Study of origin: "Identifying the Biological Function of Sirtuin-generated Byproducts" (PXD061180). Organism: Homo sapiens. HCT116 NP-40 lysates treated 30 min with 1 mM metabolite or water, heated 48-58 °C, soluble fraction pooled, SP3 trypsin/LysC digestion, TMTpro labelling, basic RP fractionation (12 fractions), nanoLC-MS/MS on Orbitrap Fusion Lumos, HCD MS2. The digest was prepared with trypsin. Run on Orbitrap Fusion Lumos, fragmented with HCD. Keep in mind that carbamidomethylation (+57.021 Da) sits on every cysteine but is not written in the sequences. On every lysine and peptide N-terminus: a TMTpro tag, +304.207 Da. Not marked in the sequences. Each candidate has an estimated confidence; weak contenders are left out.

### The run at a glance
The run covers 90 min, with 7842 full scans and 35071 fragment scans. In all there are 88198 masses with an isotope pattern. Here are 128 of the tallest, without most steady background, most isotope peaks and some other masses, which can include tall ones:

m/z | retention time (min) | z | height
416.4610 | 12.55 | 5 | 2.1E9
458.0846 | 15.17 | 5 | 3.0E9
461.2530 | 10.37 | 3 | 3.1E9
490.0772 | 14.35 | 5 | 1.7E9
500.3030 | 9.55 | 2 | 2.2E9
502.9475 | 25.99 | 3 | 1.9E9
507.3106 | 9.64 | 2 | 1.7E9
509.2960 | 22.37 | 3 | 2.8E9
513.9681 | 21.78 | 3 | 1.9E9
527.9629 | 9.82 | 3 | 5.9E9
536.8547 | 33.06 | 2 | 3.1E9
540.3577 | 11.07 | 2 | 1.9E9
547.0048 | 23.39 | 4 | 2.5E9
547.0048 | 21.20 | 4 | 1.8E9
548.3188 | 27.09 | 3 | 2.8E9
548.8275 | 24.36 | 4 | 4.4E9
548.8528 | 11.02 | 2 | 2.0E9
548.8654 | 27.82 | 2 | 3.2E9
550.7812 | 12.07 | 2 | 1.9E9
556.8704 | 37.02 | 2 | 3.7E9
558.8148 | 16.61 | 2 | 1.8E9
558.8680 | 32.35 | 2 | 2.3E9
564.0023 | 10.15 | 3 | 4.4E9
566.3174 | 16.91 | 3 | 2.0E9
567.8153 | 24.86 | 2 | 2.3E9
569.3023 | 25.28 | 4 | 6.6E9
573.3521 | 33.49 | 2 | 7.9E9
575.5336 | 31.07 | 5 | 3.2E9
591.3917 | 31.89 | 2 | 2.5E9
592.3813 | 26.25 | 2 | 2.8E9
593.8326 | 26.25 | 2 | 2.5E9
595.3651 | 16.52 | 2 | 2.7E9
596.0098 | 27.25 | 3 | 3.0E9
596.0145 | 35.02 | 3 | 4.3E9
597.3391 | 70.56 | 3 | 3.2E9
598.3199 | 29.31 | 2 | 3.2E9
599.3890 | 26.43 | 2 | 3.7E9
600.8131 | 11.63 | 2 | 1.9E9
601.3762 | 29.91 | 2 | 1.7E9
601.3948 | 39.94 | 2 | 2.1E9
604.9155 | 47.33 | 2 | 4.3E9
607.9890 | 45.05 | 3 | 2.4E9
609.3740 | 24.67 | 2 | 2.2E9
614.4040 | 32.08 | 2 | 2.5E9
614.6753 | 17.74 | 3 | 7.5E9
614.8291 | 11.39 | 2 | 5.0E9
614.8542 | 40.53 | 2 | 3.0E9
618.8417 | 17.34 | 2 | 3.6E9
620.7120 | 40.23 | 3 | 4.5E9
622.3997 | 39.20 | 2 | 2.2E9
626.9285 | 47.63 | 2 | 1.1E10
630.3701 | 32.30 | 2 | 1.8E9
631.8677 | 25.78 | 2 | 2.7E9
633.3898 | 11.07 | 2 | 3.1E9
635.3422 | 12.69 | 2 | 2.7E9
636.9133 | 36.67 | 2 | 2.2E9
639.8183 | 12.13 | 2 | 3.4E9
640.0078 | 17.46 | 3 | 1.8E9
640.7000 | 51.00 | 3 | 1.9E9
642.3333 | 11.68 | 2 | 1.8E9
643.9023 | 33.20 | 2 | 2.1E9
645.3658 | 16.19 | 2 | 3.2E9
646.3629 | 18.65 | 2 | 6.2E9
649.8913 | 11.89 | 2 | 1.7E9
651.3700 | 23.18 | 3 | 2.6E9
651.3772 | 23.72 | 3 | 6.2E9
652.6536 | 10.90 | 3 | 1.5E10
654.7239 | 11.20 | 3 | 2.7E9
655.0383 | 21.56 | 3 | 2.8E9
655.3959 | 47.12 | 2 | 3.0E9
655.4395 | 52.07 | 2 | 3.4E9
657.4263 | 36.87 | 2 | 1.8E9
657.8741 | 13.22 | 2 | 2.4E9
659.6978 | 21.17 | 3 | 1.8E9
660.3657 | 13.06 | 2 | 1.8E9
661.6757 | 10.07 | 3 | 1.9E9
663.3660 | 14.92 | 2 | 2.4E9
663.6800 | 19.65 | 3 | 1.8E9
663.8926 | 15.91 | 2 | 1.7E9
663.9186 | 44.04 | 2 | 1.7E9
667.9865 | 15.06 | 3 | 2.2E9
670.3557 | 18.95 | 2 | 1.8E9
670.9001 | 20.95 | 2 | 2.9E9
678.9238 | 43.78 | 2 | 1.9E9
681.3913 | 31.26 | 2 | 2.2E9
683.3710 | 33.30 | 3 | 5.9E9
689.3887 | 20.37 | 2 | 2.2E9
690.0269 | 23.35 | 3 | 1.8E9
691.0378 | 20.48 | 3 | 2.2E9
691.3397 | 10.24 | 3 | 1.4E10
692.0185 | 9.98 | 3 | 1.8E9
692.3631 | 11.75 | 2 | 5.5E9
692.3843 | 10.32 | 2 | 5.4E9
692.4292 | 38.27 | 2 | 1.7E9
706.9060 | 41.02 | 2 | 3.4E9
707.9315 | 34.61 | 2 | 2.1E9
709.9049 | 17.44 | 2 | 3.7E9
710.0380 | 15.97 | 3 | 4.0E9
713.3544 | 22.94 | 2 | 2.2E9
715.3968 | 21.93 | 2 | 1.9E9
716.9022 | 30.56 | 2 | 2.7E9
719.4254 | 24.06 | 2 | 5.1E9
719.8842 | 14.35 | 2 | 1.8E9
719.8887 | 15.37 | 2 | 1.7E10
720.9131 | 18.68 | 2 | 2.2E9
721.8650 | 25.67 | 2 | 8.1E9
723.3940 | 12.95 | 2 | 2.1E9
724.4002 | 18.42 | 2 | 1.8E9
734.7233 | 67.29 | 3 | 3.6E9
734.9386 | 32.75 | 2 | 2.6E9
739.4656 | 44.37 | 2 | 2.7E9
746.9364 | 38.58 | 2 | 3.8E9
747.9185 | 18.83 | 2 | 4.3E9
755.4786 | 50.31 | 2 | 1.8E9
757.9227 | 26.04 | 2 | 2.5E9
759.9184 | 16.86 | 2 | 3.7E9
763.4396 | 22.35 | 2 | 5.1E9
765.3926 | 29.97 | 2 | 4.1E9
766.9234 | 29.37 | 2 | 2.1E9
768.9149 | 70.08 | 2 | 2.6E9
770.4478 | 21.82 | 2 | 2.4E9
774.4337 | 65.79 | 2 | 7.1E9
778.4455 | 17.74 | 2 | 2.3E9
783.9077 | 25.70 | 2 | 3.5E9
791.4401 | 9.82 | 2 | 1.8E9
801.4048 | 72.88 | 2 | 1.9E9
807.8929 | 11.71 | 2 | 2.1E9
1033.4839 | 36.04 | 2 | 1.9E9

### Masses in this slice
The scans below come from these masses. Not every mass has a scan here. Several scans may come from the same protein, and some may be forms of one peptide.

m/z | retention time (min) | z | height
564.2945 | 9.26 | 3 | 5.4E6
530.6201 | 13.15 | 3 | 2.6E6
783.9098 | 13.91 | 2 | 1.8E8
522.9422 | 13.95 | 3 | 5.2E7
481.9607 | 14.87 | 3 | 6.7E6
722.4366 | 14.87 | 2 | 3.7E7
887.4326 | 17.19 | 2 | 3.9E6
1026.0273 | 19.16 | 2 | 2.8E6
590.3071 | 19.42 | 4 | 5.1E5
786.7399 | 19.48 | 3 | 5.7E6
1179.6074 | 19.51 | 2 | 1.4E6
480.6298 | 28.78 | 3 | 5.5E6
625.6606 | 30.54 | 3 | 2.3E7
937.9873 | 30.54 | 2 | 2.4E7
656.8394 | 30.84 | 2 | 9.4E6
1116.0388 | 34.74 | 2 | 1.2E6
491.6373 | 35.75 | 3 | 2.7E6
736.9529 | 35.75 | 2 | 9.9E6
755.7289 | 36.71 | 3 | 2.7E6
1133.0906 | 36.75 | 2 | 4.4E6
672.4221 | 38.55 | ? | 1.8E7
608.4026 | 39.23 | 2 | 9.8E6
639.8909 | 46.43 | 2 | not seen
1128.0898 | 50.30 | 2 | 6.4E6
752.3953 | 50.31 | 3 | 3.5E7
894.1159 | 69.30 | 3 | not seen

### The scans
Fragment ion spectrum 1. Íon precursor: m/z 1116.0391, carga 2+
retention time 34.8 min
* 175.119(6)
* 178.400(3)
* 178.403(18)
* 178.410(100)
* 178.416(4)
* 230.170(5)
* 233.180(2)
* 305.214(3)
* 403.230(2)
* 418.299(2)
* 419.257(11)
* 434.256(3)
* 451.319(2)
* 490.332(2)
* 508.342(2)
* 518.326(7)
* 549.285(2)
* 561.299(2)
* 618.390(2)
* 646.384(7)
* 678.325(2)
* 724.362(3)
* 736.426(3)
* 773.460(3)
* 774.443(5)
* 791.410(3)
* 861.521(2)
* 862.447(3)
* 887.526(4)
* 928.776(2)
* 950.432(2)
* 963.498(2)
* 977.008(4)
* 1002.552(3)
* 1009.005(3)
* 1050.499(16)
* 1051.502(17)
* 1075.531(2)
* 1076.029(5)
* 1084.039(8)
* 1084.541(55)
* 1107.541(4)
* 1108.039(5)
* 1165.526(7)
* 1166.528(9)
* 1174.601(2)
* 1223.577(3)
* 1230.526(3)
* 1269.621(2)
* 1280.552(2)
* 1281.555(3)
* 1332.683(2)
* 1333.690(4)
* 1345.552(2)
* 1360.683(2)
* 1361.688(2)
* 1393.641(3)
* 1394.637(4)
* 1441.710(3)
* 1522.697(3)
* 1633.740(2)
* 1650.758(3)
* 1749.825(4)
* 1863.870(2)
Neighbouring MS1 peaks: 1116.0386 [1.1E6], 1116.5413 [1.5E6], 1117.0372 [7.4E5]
Peak identities:
1051.50	y9-CH4SO+ M+1
1050.50	y9-CH4SO+
419.26	b1+
1166.53	y10-CH4SO+ M+1
1084.04	parent-CH4SO++
1165.53	y10-CH4SO+
646.38	b3+
518.33	b2+
175.12	y1+
774.44	b4+
1394.64	y12-CH4SO+ M+1
887.53	b5+
1281.56	y11-CH4SO+ M+1
1002.55	b6+
724.36	y6+
305.21	cleaved tag
1393.64	y12-CH4SO+
1361.69	b9+ M+1
1332.68	a9+
1280.55	y11-CH4SO+
561.30	y5+
1360.68	b9+
490.33	a2+
403.23	y3+
618.39	a3+
1174.60	b8+
Likeliest peptide: NVQQIDDGWM(ox)YGTVER
Confidence: 0.90
Other possibilities: n/a
From: LIM and SH3 domain protein 1 (LASP1, Q14847)

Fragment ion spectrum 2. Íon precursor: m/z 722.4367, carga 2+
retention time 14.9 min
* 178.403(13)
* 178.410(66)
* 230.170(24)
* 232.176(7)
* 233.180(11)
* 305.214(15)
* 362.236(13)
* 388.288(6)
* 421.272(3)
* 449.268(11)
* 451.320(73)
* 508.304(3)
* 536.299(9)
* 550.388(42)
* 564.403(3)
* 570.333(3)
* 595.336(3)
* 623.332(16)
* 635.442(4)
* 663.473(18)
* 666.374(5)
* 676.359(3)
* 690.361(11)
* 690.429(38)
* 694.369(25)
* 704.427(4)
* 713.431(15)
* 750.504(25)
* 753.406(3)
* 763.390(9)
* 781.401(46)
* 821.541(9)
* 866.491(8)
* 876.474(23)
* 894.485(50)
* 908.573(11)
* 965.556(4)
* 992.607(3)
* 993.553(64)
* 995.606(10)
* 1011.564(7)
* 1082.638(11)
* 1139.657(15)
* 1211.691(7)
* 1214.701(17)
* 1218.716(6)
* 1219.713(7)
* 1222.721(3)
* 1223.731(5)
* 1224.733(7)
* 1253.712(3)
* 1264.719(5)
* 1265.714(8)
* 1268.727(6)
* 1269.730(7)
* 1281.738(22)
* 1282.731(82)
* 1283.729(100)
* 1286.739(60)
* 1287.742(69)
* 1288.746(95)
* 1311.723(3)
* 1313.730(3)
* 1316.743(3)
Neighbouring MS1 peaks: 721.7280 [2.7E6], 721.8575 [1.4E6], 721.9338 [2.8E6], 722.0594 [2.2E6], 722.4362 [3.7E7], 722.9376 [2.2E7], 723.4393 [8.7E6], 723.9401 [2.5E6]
Peak identities:
451.32	y1+
993.55	b8+
894.49	b7+
781.40	b6+
550.39	y2+
694.37	b5+
750.50	y4+
876.47	b7-H2O+
663.47	y3+
623.33	b4+
713.43	parent-H2O++
305.21	cleaved tag
362.24	b1+
449.27	b2+
1082.64	y8+
908.57	y6+
995.61	y7+
821.54	y5+
763.39	b6-H2O+
536.30	b3+
866.49	a7+
666.37	a5+
965.56	a8+
753.41	a6+
595.34	a4+
508.30	a3+
421.27	a2+
676.36	b5-H2O+
Likeliest peptide: GSSSASIVK
Confidence: 0.99
Other possibilities: n/a
From: Desmoglein-2 (DSG2, Q14126)

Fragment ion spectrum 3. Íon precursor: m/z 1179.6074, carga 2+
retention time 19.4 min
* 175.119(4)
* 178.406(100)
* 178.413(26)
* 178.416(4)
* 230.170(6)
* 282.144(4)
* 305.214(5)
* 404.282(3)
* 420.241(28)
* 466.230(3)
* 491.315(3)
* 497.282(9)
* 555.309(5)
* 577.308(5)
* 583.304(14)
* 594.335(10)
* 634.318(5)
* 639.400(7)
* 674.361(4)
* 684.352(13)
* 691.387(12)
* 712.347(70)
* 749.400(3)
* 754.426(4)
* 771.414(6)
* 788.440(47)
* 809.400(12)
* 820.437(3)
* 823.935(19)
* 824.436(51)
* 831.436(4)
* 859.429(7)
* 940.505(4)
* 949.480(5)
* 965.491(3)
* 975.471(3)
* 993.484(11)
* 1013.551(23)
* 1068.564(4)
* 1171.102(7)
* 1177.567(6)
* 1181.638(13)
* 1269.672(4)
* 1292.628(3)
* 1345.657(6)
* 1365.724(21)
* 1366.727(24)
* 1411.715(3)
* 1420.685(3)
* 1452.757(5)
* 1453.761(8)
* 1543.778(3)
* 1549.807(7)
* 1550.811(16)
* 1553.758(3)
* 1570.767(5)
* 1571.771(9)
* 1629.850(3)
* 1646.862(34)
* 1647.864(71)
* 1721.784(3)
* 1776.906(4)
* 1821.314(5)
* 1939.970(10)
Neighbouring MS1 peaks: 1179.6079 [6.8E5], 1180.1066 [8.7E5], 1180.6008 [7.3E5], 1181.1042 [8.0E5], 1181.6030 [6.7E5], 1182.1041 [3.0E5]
Peak identities:
712.35	b3+
788.44	y7+
1646.86	y17+
420.24	b1+
1366.73	y14+ M+1
1013.55	y10+
1365.72	y14+
823.94	y17++
583.30	b2+
684.35	a3+
1181.64	y12+
809.40	b4+
691.39	y6+
993.48	b6+
594.34	y5+
1571.77	b13+ M+1
497.28	y4+
1453.76	y15+ M+1
1549.81	y16+
1345.66	b10+
771.41	y7-NH3+
1177.57	b8+
1570.77	b13+
577.31	y5-NH3+
1452.76	y15+
555.31	a2+
305.21	cleaved tag
175.12	y1+
282.14	int(PPS)
674.36	y6-NH3+
466.23	int(PPSPS)
965.49	a6+
975.47	b6-H2O+
Likeliest peptide: DYEPPSPSPAPGAPPPPPQR
Confidence: 0.99
Other possibilities: n/a
From: Afadin (AFDN, P55196)

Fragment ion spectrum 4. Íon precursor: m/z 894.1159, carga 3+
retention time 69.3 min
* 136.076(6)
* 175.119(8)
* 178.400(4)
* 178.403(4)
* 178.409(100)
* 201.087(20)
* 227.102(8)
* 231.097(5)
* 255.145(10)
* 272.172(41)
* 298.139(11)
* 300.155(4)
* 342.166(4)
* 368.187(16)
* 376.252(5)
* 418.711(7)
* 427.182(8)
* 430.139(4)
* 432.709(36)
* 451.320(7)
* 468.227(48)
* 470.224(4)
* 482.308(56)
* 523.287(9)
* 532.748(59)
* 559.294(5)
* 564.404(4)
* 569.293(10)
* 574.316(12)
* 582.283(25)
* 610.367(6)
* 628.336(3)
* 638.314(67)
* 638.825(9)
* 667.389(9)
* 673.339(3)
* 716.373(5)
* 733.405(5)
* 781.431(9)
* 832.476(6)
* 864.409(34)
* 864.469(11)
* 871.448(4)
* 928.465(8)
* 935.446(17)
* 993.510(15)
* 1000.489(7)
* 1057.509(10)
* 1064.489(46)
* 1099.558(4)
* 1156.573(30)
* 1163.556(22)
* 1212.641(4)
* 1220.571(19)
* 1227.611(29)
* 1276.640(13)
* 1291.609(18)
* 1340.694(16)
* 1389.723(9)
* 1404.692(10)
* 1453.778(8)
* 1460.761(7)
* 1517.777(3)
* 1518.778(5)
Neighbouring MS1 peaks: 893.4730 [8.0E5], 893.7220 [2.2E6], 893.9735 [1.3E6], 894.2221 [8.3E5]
Peak identities:
638.31	b3+
482.31	y4+
1064.49	b7+
272.17	y2+
864.41	b5+
1156.57	y10-CH4SO+
1227.61	y11-CH4SO+
1163.56	b8+
201.09	int(EA)
1220.57	y10+
1291.61	y11+
935.45	b6+
1340.69	y12-CH4SO+
993.51	y9-CH4SO+
1276.64	b9+
574.32	b3-CH4SO+
298.14	int(PEA)
864.47	y8-CH4SO+
1057.51	y9+
1404.69	y12+
255.15	y2-NH3+
781.43	y7+
667.39	y6+
523.29	b2+
1389.72	b10+
1453.78	y13-CH4SO+
175.12	y1+
928.47	y8+
427.18	int(PEAE)
227.10	int(PE)
1460.76	b11+
1000.49	b7-CH4SO+
610.37	y5+
136.08	imm(Y)
376.25	b1+
1518.78	y13+ M+1
1212.64	b9-CH4SO+
1099.56	b8-CH4SO+
871.45	b6-CH4SO+
300.16	int(AEV)
1517.78	y13+
Likeliest peptide: AM(ox)DPEAEVLLAYEM(ox)NGQPLPR
Confidence: 0.99
Other possibilities: n/a
From: Sulfite oxidase, mitochondrial (SUOX, P51687)

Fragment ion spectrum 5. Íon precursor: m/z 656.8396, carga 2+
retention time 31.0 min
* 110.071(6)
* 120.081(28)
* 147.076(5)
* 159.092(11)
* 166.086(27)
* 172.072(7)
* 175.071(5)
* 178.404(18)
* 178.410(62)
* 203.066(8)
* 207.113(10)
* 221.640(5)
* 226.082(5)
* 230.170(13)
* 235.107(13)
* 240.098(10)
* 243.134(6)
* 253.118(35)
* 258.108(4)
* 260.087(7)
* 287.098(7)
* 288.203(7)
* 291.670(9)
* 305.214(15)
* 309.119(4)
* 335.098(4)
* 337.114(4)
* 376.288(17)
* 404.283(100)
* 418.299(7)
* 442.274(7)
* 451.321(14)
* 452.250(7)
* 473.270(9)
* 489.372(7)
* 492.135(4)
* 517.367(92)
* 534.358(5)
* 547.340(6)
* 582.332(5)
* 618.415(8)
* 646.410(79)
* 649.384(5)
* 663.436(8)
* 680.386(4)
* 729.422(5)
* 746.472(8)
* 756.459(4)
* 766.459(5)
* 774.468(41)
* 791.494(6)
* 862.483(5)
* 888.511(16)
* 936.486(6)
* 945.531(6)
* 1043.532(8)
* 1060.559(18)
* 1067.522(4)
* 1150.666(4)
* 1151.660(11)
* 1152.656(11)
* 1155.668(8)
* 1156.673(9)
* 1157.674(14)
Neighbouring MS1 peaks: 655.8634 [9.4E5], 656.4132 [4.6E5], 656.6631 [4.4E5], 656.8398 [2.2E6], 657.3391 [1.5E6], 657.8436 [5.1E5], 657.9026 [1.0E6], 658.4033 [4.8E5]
Peak identities:
404.28	b1+
517.37	b2+
646.41	b3+
774.47	b4+
253.12	y2+
120.08	imm(F)
166.09	y1+
1060.56	b7+
376.29	a1+
888.51	b5+
305.21	cleaved tag
235.11	y2-H2O+
240.10	int(EQ-H2O)
618.42	a3+
1043.53	b7-NH3+
746.47	a4+
203.07	int(DS)
287.10	int(NGD)
260.09	int(GDS)
172.07	int(NG)
489.37	a2+
945.53	b6+
243.13	int(IE)
175.07	int(DS-CO)
258.11	int(EQ)
756.46	b4-H2O+
Likeliest peptide: VIEQNGDSF
Confidence: 0.99
Other possibilities: n/a
From: Retinoid-binding protein 7 (RBP7, Q96R05)

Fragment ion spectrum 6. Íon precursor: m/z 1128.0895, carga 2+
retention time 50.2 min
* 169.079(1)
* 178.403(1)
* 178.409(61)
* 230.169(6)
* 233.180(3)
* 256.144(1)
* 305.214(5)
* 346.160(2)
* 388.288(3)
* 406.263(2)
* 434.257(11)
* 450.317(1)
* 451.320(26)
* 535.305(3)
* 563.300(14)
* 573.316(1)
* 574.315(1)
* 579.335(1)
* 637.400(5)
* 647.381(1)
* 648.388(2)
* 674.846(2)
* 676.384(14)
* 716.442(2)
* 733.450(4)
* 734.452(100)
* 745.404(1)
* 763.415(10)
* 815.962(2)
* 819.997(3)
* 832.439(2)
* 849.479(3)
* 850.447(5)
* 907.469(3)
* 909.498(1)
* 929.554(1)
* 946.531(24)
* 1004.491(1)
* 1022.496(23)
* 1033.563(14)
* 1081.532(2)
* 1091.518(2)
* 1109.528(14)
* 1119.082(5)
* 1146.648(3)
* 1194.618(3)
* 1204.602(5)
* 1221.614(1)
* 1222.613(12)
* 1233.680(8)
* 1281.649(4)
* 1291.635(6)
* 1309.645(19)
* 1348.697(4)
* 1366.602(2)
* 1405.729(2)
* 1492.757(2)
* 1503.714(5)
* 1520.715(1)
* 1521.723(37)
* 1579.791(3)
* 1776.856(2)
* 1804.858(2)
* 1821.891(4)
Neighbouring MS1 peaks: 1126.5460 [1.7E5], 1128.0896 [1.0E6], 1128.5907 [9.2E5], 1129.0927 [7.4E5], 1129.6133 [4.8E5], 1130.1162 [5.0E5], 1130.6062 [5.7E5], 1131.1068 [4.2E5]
Peak identities:
734.45	y3+
1521.72	b12+
451.32	y1+
946.53	y5+
1022.50	b7+
1309.65	b10+
563.30	b2+
1109.53	b8+
1033.56	y6+
676.38	b3+
1222.61	b9+
434.26	b1+
763.42	b4+
1233.68	y8+
1291.64	b10-H2O+
637.40	y2+
850.45	b5+
1503.71	b12-H2O+
305.21	cleaved tag
1204.60	b9-H2O+
1119.08	parent-H2O++
1281.65	a10+
1348.70	y9+
1194.62	a9+
849.48	y4+
907.47	b6+
1579.79	y12+
1146.65	y7+
535.31	a2+
1492.76	y11+
648.39	a3+
1804.86	b14+
406.26	a1+
1091.52	b8-H2O+
832.44	b5-H2O+
1405.73	y10+
716.44	y3-H2O+
1081.53	a8+
1776.86	a14+
745.40	b4-H2O+
1004.49	b7-H2O+
Likeliest peptide: EELSSGDSLSPDPWK
Confidence: 0.99
Other possibilities: n/a
From: Afadin (AFDN, P55196)

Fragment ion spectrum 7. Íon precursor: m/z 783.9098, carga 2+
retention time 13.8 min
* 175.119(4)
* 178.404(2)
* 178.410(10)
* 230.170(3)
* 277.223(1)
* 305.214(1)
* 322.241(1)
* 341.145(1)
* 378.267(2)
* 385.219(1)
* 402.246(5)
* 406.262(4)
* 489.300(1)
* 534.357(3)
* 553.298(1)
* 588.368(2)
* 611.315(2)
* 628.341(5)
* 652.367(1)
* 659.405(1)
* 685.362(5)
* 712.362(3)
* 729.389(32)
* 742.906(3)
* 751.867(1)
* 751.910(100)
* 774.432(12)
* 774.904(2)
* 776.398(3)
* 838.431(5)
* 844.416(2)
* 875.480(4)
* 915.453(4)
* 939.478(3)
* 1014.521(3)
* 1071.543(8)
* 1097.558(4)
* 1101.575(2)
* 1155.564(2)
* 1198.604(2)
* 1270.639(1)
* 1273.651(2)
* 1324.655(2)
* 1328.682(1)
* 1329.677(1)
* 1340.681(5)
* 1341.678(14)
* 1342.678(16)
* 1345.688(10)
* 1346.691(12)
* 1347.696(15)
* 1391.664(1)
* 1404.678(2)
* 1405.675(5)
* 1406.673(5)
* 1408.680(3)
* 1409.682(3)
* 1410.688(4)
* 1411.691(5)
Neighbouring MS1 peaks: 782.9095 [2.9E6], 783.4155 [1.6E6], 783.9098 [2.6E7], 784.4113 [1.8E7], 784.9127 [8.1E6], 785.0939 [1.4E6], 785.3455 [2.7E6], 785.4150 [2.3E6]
Peak identities:
751.91	parent-CH4SO++
729.39	y6+
774.43	b5-CH4SO+
838.43	b5+
628.34	y5+
402.25	y3+
1097.56	y10-CH4SO+
175.12	y1+
406.26	b1+
915.45	y8+
875.48	b6-CH4SO+
1014.52	y9+
712.36	y6-NH3+
939.48	b6+
378.27	a1+
844.42	y7+
588.37	b3-CH4SO+
611.32	y5-NH3+
774.90	parent-H2O++
1101.58	b8-CH4SO+
305.21	cleaved tag
341.15	int(PEN)
385.22	y3-NH3+
652.37	b3+
489.30	b2-CH4SO+
553.30	b2+
659.41	b4-CH4SO+
Likeliest peptide: TM(ox)VADTPENLR
Confidence: 0.99
Other possibilities: n/a
From: LIM and SH3 domain protein 1 (LASP1, Q14847)

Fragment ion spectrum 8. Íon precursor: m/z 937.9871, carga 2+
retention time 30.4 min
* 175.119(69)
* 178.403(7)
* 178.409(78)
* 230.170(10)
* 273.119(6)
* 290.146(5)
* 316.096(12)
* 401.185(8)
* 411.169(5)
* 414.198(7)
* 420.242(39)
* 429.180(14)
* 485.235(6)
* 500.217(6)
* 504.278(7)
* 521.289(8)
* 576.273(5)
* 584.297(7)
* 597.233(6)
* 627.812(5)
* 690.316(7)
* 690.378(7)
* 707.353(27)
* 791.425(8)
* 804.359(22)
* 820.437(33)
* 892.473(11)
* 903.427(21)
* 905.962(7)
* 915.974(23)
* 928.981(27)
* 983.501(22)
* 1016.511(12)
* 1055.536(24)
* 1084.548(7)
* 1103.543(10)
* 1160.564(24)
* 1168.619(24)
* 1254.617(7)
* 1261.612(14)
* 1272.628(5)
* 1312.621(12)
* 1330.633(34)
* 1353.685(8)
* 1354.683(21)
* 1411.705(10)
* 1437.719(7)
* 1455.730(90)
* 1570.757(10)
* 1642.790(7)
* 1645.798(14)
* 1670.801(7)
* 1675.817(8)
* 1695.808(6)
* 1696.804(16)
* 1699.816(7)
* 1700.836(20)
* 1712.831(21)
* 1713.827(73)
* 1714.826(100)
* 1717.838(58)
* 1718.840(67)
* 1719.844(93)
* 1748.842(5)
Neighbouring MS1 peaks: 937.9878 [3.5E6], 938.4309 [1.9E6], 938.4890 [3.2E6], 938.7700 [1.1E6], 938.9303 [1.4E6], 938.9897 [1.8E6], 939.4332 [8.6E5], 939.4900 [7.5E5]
Peak identities:
1455.73	y13+
175.12	y1+
420.24	b1+
820.44	b5+
707.35	b4+
928.98	parent-H2O++
1055.54	y9+
1168.62	y10+
983.50	b6+
1354.68	y12+
892.47	y8+
521.29	b2+
791.43	y7+
1353.69	b10-H2O+
1084.55	b7+
1254.62	b9-H2O+
504.28	y4+
1437.72	y13-H2O+
690.38	y6+
273.12	y2-NH3+
290.15	y2+
1272.63	b9+
Likeliest peptide: DTGEIYTTSVTLDR
Confidence: 0.99
Other possibilities: n/a
From: Desmoglein-2 (DSG2, Q14126)

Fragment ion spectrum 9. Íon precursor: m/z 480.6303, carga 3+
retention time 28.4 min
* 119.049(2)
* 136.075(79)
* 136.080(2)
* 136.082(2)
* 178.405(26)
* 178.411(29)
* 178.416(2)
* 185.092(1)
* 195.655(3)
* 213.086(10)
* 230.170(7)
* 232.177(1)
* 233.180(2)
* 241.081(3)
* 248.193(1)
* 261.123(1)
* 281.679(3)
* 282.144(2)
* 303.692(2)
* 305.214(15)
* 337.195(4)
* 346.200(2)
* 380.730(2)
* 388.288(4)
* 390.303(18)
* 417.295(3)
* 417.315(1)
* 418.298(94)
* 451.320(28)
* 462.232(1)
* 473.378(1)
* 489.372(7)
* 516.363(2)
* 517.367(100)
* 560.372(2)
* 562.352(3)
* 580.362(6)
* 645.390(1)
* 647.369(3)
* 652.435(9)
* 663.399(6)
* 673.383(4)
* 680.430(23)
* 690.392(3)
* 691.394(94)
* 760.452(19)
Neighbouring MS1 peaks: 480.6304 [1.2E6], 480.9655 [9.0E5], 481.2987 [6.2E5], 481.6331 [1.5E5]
Peak identities:
517.37	b2+
418.30	b1+
136.08	imm(Y)
451.32	y1+
680.43	b3+
760.45	y4+
390.30	a1+
305.21	cleaved tag
213.09	int(T(-h2o)E)
652.44	a3+
489.37	a2+
580.36	y2+
663.40	y3+
562.35	y2-H2O+
281.68	y2-H2O++
380.73	y4++
185.09	int(T(-h2o)E-CO)
645.39	y3-H2O+
261.12	int(YP)
Likeliest peptide: IVYPT(-h2o)EK
Confidence: 0.90
Other possibilities: n/a
From: LIM and SH3 domain protein 1 (LASP1, Q14847)

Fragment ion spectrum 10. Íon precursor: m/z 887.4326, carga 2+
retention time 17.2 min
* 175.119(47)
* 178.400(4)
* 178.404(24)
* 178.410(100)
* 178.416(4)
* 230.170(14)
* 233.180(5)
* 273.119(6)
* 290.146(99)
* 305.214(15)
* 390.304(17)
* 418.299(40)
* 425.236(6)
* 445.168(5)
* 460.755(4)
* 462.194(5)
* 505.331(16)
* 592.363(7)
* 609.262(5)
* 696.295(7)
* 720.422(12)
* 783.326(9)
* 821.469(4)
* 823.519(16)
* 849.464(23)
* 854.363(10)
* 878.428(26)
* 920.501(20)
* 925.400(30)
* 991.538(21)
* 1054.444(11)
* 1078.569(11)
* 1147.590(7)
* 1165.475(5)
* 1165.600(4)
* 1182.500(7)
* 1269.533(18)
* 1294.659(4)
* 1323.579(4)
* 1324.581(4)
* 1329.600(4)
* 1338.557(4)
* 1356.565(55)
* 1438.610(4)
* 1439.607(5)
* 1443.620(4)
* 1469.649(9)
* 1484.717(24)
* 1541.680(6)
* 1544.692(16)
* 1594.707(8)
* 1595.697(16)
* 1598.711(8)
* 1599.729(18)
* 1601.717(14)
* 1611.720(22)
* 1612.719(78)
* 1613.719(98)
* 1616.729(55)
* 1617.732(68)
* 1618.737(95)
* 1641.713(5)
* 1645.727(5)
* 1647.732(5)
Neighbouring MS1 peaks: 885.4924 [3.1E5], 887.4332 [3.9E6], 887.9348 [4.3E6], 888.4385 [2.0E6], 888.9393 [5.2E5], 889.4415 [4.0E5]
Peak identities:
290.15	y2+
1356.57	y13+
175.12	y1+
418.30	b1+
925.40	y9+
878.43	parent-H2O++
1484.72	b12+
849.46	b5+
991.54	b7+
920.50	b6+
1269.53	y12+
390.30	a1+
505.33	b2+
305.21	cleaved tag
720.42	b4+
1078.57	b8+
1054.44	y10+
854.36	y8+
783.33	y7+
1182.50	y11+
592.36	b3+
1147.59	b9-H2O+
696.30	y6+
273.12	y2-NH3+
445.17	y4-NH3+
462.19	y4+
609.26	y5+
1165.48	y11-NH3+
1165.60	b9+
1294.66	b10-H2O+
1338.56	y13-H2O+
821.47	a5+
Likeliest peptide: LSSQEAASSFGDDR
Confidence: 0.99
Other possibilities: n/a
From: Propionyl-CoA carboxylase alpha chain, mitochondrial (PCCA, P05165)

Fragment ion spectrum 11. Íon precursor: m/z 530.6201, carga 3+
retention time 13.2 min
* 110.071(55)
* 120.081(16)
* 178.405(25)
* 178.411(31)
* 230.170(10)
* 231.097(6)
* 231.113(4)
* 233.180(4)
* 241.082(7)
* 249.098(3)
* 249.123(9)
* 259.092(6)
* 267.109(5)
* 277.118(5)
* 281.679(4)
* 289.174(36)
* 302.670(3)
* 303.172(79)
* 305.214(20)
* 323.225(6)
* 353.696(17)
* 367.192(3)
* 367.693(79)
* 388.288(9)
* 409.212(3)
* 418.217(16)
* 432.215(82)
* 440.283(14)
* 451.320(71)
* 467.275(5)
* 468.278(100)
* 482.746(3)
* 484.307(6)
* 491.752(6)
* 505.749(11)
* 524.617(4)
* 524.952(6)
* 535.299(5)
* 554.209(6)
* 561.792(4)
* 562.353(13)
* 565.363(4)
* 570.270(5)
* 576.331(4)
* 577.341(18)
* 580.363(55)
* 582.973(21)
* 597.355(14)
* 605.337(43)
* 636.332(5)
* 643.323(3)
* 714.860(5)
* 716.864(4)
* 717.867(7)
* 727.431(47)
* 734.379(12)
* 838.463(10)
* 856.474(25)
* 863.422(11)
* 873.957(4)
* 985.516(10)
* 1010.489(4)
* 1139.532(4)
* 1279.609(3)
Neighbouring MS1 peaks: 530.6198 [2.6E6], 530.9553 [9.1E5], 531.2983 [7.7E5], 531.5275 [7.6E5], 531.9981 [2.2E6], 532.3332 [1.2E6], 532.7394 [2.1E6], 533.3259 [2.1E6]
Peak identities:
468.28	b1+
432.22	b4++
367.69	b3++
303.17	b2++
451.32	y1+
580.36	y2+
110.07	imm(H)
727.43	y3+
605.34	b2+
856.47	y4+
305.21	cleaved tag
577.34	a2+
120.08	imm(F)
440.28	a1+
562.35	y2-H2O+
734.38	b3+
863.42	b4+
505.75	b5++
985.52	y5+
838.46	y4-H2O+
249.12	int(EF-CO)
241.08	int(EE-H2O)
259.09	int(EE)
231.10	int(EE-CO)
524.95	parent-H2O+++ M+1
570.27	b6++
267.11	int(HE)
277.12	int(EF)
561.79	y6++
1139.53	b6+
524.62	parent-H2O+++
281.68	y2-H2O++
1010.49	b5+
249.10	int(HE-H2O)
Likeliest peptide: YHEEFEK
Confidence: 0.99
Other possibilities: n/a
From: LIM and SH3 domain protein 1 (LASP1, Q14847)

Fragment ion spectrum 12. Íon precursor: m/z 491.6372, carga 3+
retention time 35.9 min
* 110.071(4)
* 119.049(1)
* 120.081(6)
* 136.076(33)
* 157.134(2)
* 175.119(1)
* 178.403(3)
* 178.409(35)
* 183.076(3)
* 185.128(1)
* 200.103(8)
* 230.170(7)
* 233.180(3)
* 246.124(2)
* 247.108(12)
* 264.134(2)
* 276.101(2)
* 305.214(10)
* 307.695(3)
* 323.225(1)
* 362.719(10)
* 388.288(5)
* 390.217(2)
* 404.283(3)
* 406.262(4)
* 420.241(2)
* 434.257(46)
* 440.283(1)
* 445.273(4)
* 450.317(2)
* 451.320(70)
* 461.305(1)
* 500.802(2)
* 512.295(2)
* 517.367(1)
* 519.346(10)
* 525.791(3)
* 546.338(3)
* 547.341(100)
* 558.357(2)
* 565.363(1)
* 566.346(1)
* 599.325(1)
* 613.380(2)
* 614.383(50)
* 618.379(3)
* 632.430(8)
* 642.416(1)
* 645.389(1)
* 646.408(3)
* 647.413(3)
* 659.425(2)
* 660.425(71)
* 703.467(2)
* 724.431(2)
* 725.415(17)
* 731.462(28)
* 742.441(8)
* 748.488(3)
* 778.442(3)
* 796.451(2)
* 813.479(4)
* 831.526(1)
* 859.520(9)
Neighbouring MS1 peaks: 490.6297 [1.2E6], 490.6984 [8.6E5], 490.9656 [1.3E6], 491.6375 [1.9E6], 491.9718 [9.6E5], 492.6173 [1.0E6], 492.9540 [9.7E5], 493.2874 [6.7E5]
Peak identities:
547.34	b2+
660.43	b3+
451.32	y1+
614.38	y2+
434.26	b1+
136.08	imm(Y)
731.46	b4+
725.42	y3-NH3+
305.21	cleaved tag
519.35	a2+
859.52	b5+
632.43	a3+
200.10	int(AQ)
742.44	y3+
406.26	a1+
813.48	y4+
307.70	y2++
796.45	y4-NH3+
703.47	a4+
157.13	int(LA-CO)
724.43	y3-H2O+
831.53	a5+
185.13	int(LA)
642.42	b3-H2O+
Likeliest peptide: ELLAQYK
Confidence: 0.99
Other possibilities: n/a
From: Sulfite oxidase, mitochondrial (SUOX, P51687)

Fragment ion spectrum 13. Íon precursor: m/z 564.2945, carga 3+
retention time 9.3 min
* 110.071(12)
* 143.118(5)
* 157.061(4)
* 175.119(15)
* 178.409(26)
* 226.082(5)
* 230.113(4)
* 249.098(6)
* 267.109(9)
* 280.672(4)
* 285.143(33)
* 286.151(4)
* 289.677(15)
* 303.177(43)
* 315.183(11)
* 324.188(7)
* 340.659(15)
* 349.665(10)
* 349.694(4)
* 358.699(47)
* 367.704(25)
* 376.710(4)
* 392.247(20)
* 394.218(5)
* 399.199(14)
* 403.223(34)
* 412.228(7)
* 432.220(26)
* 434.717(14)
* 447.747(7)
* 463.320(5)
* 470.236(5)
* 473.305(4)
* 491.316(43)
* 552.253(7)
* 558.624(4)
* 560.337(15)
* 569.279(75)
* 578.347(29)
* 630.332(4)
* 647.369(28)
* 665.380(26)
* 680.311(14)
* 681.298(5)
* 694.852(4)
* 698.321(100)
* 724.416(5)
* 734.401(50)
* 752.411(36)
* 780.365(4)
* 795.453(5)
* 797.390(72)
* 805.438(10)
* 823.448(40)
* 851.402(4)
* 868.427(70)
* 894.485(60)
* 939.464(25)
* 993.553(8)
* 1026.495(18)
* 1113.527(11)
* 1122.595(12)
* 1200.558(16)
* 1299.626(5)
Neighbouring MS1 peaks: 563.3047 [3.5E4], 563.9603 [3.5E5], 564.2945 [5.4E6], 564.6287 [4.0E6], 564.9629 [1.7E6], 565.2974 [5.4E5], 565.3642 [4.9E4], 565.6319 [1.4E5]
Peak identities:
698.32	y5+
569.28	y4+
797.39	y6+
868.43	y7+
894.49	b7+
734.40	b5-H2O+
303.18	y2+
491.32	b2+
823.45	b6+
752.41	b5+
285.14	y4++
578.35	b3+
647.37	b4-H2O+
665.38	b4+
432.22	y3+
939.46	y8+
392.25	b1+
1026.50	y9+
1200.56	y11+
560.34	b3-H2O+
340.66	y5-H2O++
175.12	y1+
399.20	y6++
680.31	y5-H2O+
434.72	y7++
1122.60	b9+
110.07	imm(H)
1113.53	y10+
805.44	b6-H2O+
349.67	y5++
267.11	int(EH)
993.55	b8+
552.25	y4-NH3+
249.10	int(EH-H2O)
681.30	y5-NH3+
724.42	a5+
795.45	a6+
1299.63	y12+
470.24	y8++
463.32	a2+
473.31	b2-H2O+
851.40	y7-NH3+
780.37	y6-NH3+
558.62	parent-NH3+++
286.15	y2-NH3+
694.85	b11++
630.33	b10++
230.11	int(SAA)
Likeliest peptide: SVSSSAAVEHEQR
Confidence: 0.99
Other possibilities: n/a
From: Interferon regulatory factor 2-binding protein 2 (IRF2BP2, Q7Z5L9)

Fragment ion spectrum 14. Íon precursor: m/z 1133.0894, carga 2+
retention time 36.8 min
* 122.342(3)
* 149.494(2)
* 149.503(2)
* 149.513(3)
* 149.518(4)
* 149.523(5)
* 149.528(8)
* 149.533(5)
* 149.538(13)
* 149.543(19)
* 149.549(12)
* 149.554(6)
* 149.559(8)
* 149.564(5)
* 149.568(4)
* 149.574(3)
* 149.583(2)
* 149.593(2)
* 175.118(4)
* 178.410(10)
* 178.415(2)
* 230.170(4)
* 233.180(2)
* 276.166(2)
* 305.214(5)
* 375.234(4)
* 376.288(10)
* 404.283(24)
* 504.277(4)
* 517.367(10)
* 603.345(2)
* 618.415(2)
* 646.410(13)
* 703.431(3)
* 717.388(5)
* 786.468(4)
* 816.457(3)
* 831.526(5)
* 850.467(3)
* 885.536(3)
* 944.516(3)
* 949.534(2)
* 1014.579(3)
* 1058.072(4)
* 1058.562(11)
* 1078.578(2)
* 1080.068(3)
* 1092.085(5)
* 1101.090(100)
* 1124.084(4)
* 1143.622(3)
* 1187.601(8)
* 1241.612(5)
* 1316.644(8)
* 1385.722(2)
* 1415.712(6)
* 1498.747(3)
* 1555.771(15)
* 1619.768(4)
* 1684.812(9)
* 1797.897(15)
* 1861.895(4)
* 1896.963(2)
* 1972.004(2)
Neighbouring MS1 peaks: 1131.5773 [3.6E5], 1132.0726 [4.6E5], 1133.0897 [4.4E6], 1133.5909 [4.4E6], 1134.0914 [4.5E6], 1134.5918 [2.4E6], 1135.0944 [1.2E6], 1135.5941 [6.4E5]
Peak identities:
1101.09	parent-CH4SO++
404.28	b1+
1555.77	y14-CH4SO+
1797.90	y16-CH4SO+
646.41	b3+
1058.56	y9+
517.37	b2+
376.29	a1+
1684.81	y15-CH4SO+
1187.60	y10+
1316.64	y11+
1415.71	y12+
305.21	cleaved tag
717.39	y6+
375.23	y3+
1861.90	y16+
1124.08	parent-H2O++
175.12	y1+
786.47	b5-CH4SO+
1619.77	y14+
504.28	y4+
885.54	b6-CH4SO+
816.46	y7+
703.43	b4+
944.52	y8+
1014.58	b7-CH4SO+
850.47	b5+
1498.75	y13-CH4SO+
1143.62	b8-CH4SO+
276.17	y2+
1078.58	b7+
949.53	b6+
1385.72	b10-CH4SO+
618.42	a3+
1972.00	b15-H2O+
603.35	y5+
Likeliest peptide: VLEGM(ox)VEENQVNVEVTR
Confidence: 0.99
Other possibilities: n/a
From: Desmoglein-2 (DSG2, Q14126)

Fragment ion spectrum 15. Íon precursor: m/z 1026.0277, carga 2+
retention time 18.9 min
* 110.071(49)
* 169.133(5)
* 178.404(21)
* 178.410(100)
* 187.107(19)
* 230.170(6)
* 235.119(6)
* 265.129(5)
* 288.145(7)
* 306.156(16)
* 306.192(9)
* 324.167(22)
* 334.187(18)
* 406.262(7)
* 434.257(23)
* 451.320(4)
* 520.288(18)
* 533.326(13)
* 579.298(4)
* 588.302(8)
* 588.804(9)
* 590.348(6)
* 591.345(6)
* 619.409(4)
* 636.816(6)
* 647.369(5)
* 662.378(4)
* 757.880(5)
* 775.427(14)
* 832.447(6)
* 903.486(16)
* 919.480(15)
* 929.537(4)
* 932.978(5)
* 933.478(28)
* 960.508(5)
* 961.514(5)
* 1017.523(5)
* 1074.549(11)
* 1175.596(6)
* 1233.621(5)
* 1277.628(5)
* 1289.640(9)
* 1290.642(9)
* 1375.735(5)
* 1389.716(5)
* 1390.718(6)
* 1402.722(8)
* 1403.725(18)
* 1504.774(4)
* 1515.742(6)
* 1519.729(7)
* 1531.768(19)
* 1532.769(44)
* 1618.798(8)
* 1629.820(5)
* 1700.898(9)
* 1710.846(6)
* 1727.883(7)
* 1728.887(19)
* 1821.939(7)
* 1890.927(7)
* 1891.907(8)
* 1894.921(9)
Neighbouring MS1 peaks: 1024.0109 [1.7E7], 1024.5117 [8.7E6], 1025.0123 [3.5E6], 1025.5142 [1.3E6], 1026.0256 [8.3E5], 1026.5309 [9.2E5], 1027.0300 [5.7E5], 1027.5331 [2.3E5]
Peak identities:
110.07	imm(H)
434.26	b1+
324.17	y3+
187.11	y2+
1531.77	b14+
334.19	int(PVH)
520.29	y5+
903.49	b7+
306.16	y3-H2O+
775.43	b5+
533.33	b2+
1074.55	b9+
1290.64	b12+ M+1
1289.64	b12+
1402.72	b13+
1727.88	b16+
406.26	a1+
832.45	b6+
1175.60	b10+
590.35	b3+
1017.52	parent-NH3++
932.98	b17++
961.51	b8+ M+1
647.37	b4+
960.51	b8+
Likeliest peptide: EVGGQGAGNTGGLEPVHPA
Confidence: 0.99
Other possibilities: n/a
From: Interferon regulatory factor 2-binding protein 2 (IRF2BP2, Q7Z5L9)

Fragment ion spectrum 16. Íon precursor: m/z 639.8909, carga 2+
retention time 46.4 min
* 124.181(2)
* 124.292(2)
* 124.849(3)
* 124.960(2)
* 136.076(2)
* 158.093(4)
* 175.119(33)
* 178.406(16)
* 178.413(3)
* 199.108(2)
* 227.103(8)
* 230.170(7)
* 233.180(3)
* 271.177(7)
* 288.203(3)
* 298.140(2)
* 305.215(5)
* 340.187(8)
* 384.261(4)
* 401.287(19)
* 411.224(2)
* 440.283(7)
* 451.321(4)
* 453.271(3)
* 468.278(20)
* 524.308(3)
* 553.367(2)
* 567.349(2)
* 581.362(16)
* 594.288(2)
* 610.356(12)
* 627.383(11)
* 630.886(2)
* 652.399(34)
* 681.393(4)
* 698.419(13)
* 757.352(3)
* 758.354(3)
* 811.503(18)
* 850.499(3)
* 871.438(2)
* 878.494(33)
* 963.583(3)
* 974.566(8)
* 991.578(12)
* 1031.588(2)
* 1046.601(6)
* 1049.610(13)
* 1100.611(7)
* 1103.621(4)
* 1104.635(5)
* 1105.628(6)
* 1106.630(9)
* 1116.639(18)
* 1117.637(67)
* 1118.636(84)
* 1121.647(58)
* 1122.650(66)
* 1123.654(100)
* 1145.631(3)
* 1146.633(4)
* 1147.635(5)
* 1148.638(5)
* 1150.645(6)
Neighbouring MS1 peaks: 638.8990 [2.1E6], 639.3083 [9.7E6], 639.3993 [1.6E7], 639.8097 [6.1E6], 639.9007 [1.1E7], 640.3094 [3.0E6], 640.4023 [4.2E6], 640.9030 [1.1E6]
Peak identities:
652.40	b3+
878.49	b5+
175.12	y1+
468.28	b1+
401.29	y3+
811.50	y7+
581.36	b2+
698.42	y6+
991.58	b6+
610.36	y5-NH3+
627.38	y5+
340.19	int(PEI)
271.18	y2-NH3+
440.28	a1+
305.22	cleaved tag
681.39	y6-NH3+
384.26	y3-NH3+
158.09	y1-NH3+
453.27	int(PEIL)
288.20	y2+
963.58	a6+
850.50	a5+
411.22	int(IAPE)
298.14	int(APE)
136.08	imm(Y)
553.37	a2+
630.89	parent-H2O++
Likeliest peptide: YIAPEILR
Confidence: 0.99
Other possibilities: n/a
From: Protein kinase C zeta type (PRKCZ, Q05513) (or a close relative)

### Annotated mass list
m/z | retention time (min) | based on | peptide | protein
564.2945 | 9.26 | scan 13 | SVSSSAAVEHEQR | IRF2BP2
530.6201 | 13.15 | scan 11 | YHEEFEK | LASP1
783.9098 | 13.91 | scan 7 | TM(ox)VADTPENLR | LASP1
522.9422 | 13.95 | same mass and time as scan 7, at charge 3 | TM(ox)VADTPENLR | LASP1
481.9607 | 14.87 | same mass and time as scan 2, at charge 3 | GSSSASIVK | DSG2
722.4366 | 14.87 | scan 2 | GSSSASIVK | DSG2
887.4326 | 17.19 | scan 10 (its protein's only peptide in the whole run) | LSSQEAASSFGDDR | PCCA (rests on one peptide)
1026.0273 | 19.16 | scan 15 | EVGGQGAGNTGGLEPVHPA | IRF2BP2
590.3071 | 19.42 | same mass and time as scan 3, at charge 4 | DYEPPSPSPAPGAPPPPPQR | AFDN
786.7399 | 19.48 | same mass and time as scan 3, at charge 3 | DYEPPSPSPAPGAPPPPPQR | AFDN
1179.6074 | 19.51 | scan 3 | DYEPPSPSPAPGAPPPPPQR | AFDN
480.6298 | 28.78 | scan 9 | IVYPT(-h2o)EK | LASP1
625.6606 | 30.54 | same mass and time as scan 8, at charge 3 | DTGEIYTTSVTLDR | DSG2
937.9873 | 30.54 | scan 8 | DTGEIYTTSVTLDR | DSG2
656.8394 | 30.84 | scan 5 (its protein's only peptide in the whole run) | VIEQNGDSF | RBP7 (rests on one peptide)
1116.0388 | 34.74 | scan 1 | NVQQIDDGWM(ox)YGTVER | LASP1
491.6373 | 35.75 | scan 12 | ELLAQYK | SUOX
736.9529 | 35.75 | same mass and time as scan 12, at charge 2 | ELLAQYK | SUOX
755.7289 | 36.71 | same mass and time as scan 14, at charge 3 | VLEGM(ox)VEENQVNVEVTR | DSG2
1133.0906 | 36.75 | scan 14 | VLEGM(ox)VEENQVNVEVTR | DSG2
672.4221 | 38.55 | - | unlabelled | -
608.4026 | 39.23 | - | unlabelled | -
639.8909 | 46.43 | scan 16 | YIAPEILR | PRKCZ (or a close relative)
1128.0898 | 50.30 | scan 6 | EELSSGDSLSPDPWK | AFDN
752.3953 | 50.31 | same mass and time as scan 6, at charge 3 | EELSSGDSLSPDPWK | AFDN
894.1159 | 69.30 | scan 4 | AM(ox)DPEAEVLLAYEM(ox)NGQPLPR | SUOX

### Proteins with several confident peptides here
- Scans 1, 7, 9 and 11: 4 peptides of LIM and SH3 domain protein 1 (LASP1, Q14847). These scans cover residues 11-17, 63-73, 122-128 and 231-246 of its 261 residues.
- Scans 2, 8 and 14: 3 peptides of Desmoglein-2 (DSG2, Q14126). These scans cover residues 216-229, 276-292 and 698-706 of its 1118 residues.
- Scans 3 and 6: 2 peptides of Afadin (AFDN, P55196). These scans cover residues 1503-1517 and 1691-1710 of its 1824 residues.
- Scans 4 and 12: 2 peptides of Sulfite oxidase, mitochondrial (SUOX, P51687). These scans cover residues 150-156 and 339-359 of its 545 residues.
- Scans 13 and 15: 2 peptides of Interferon regulatory factor 2-binding protein 2 (IRF2BP2, Q7Z5L9). These scans cover residues 240-252 and 473-491 of its 587 residues.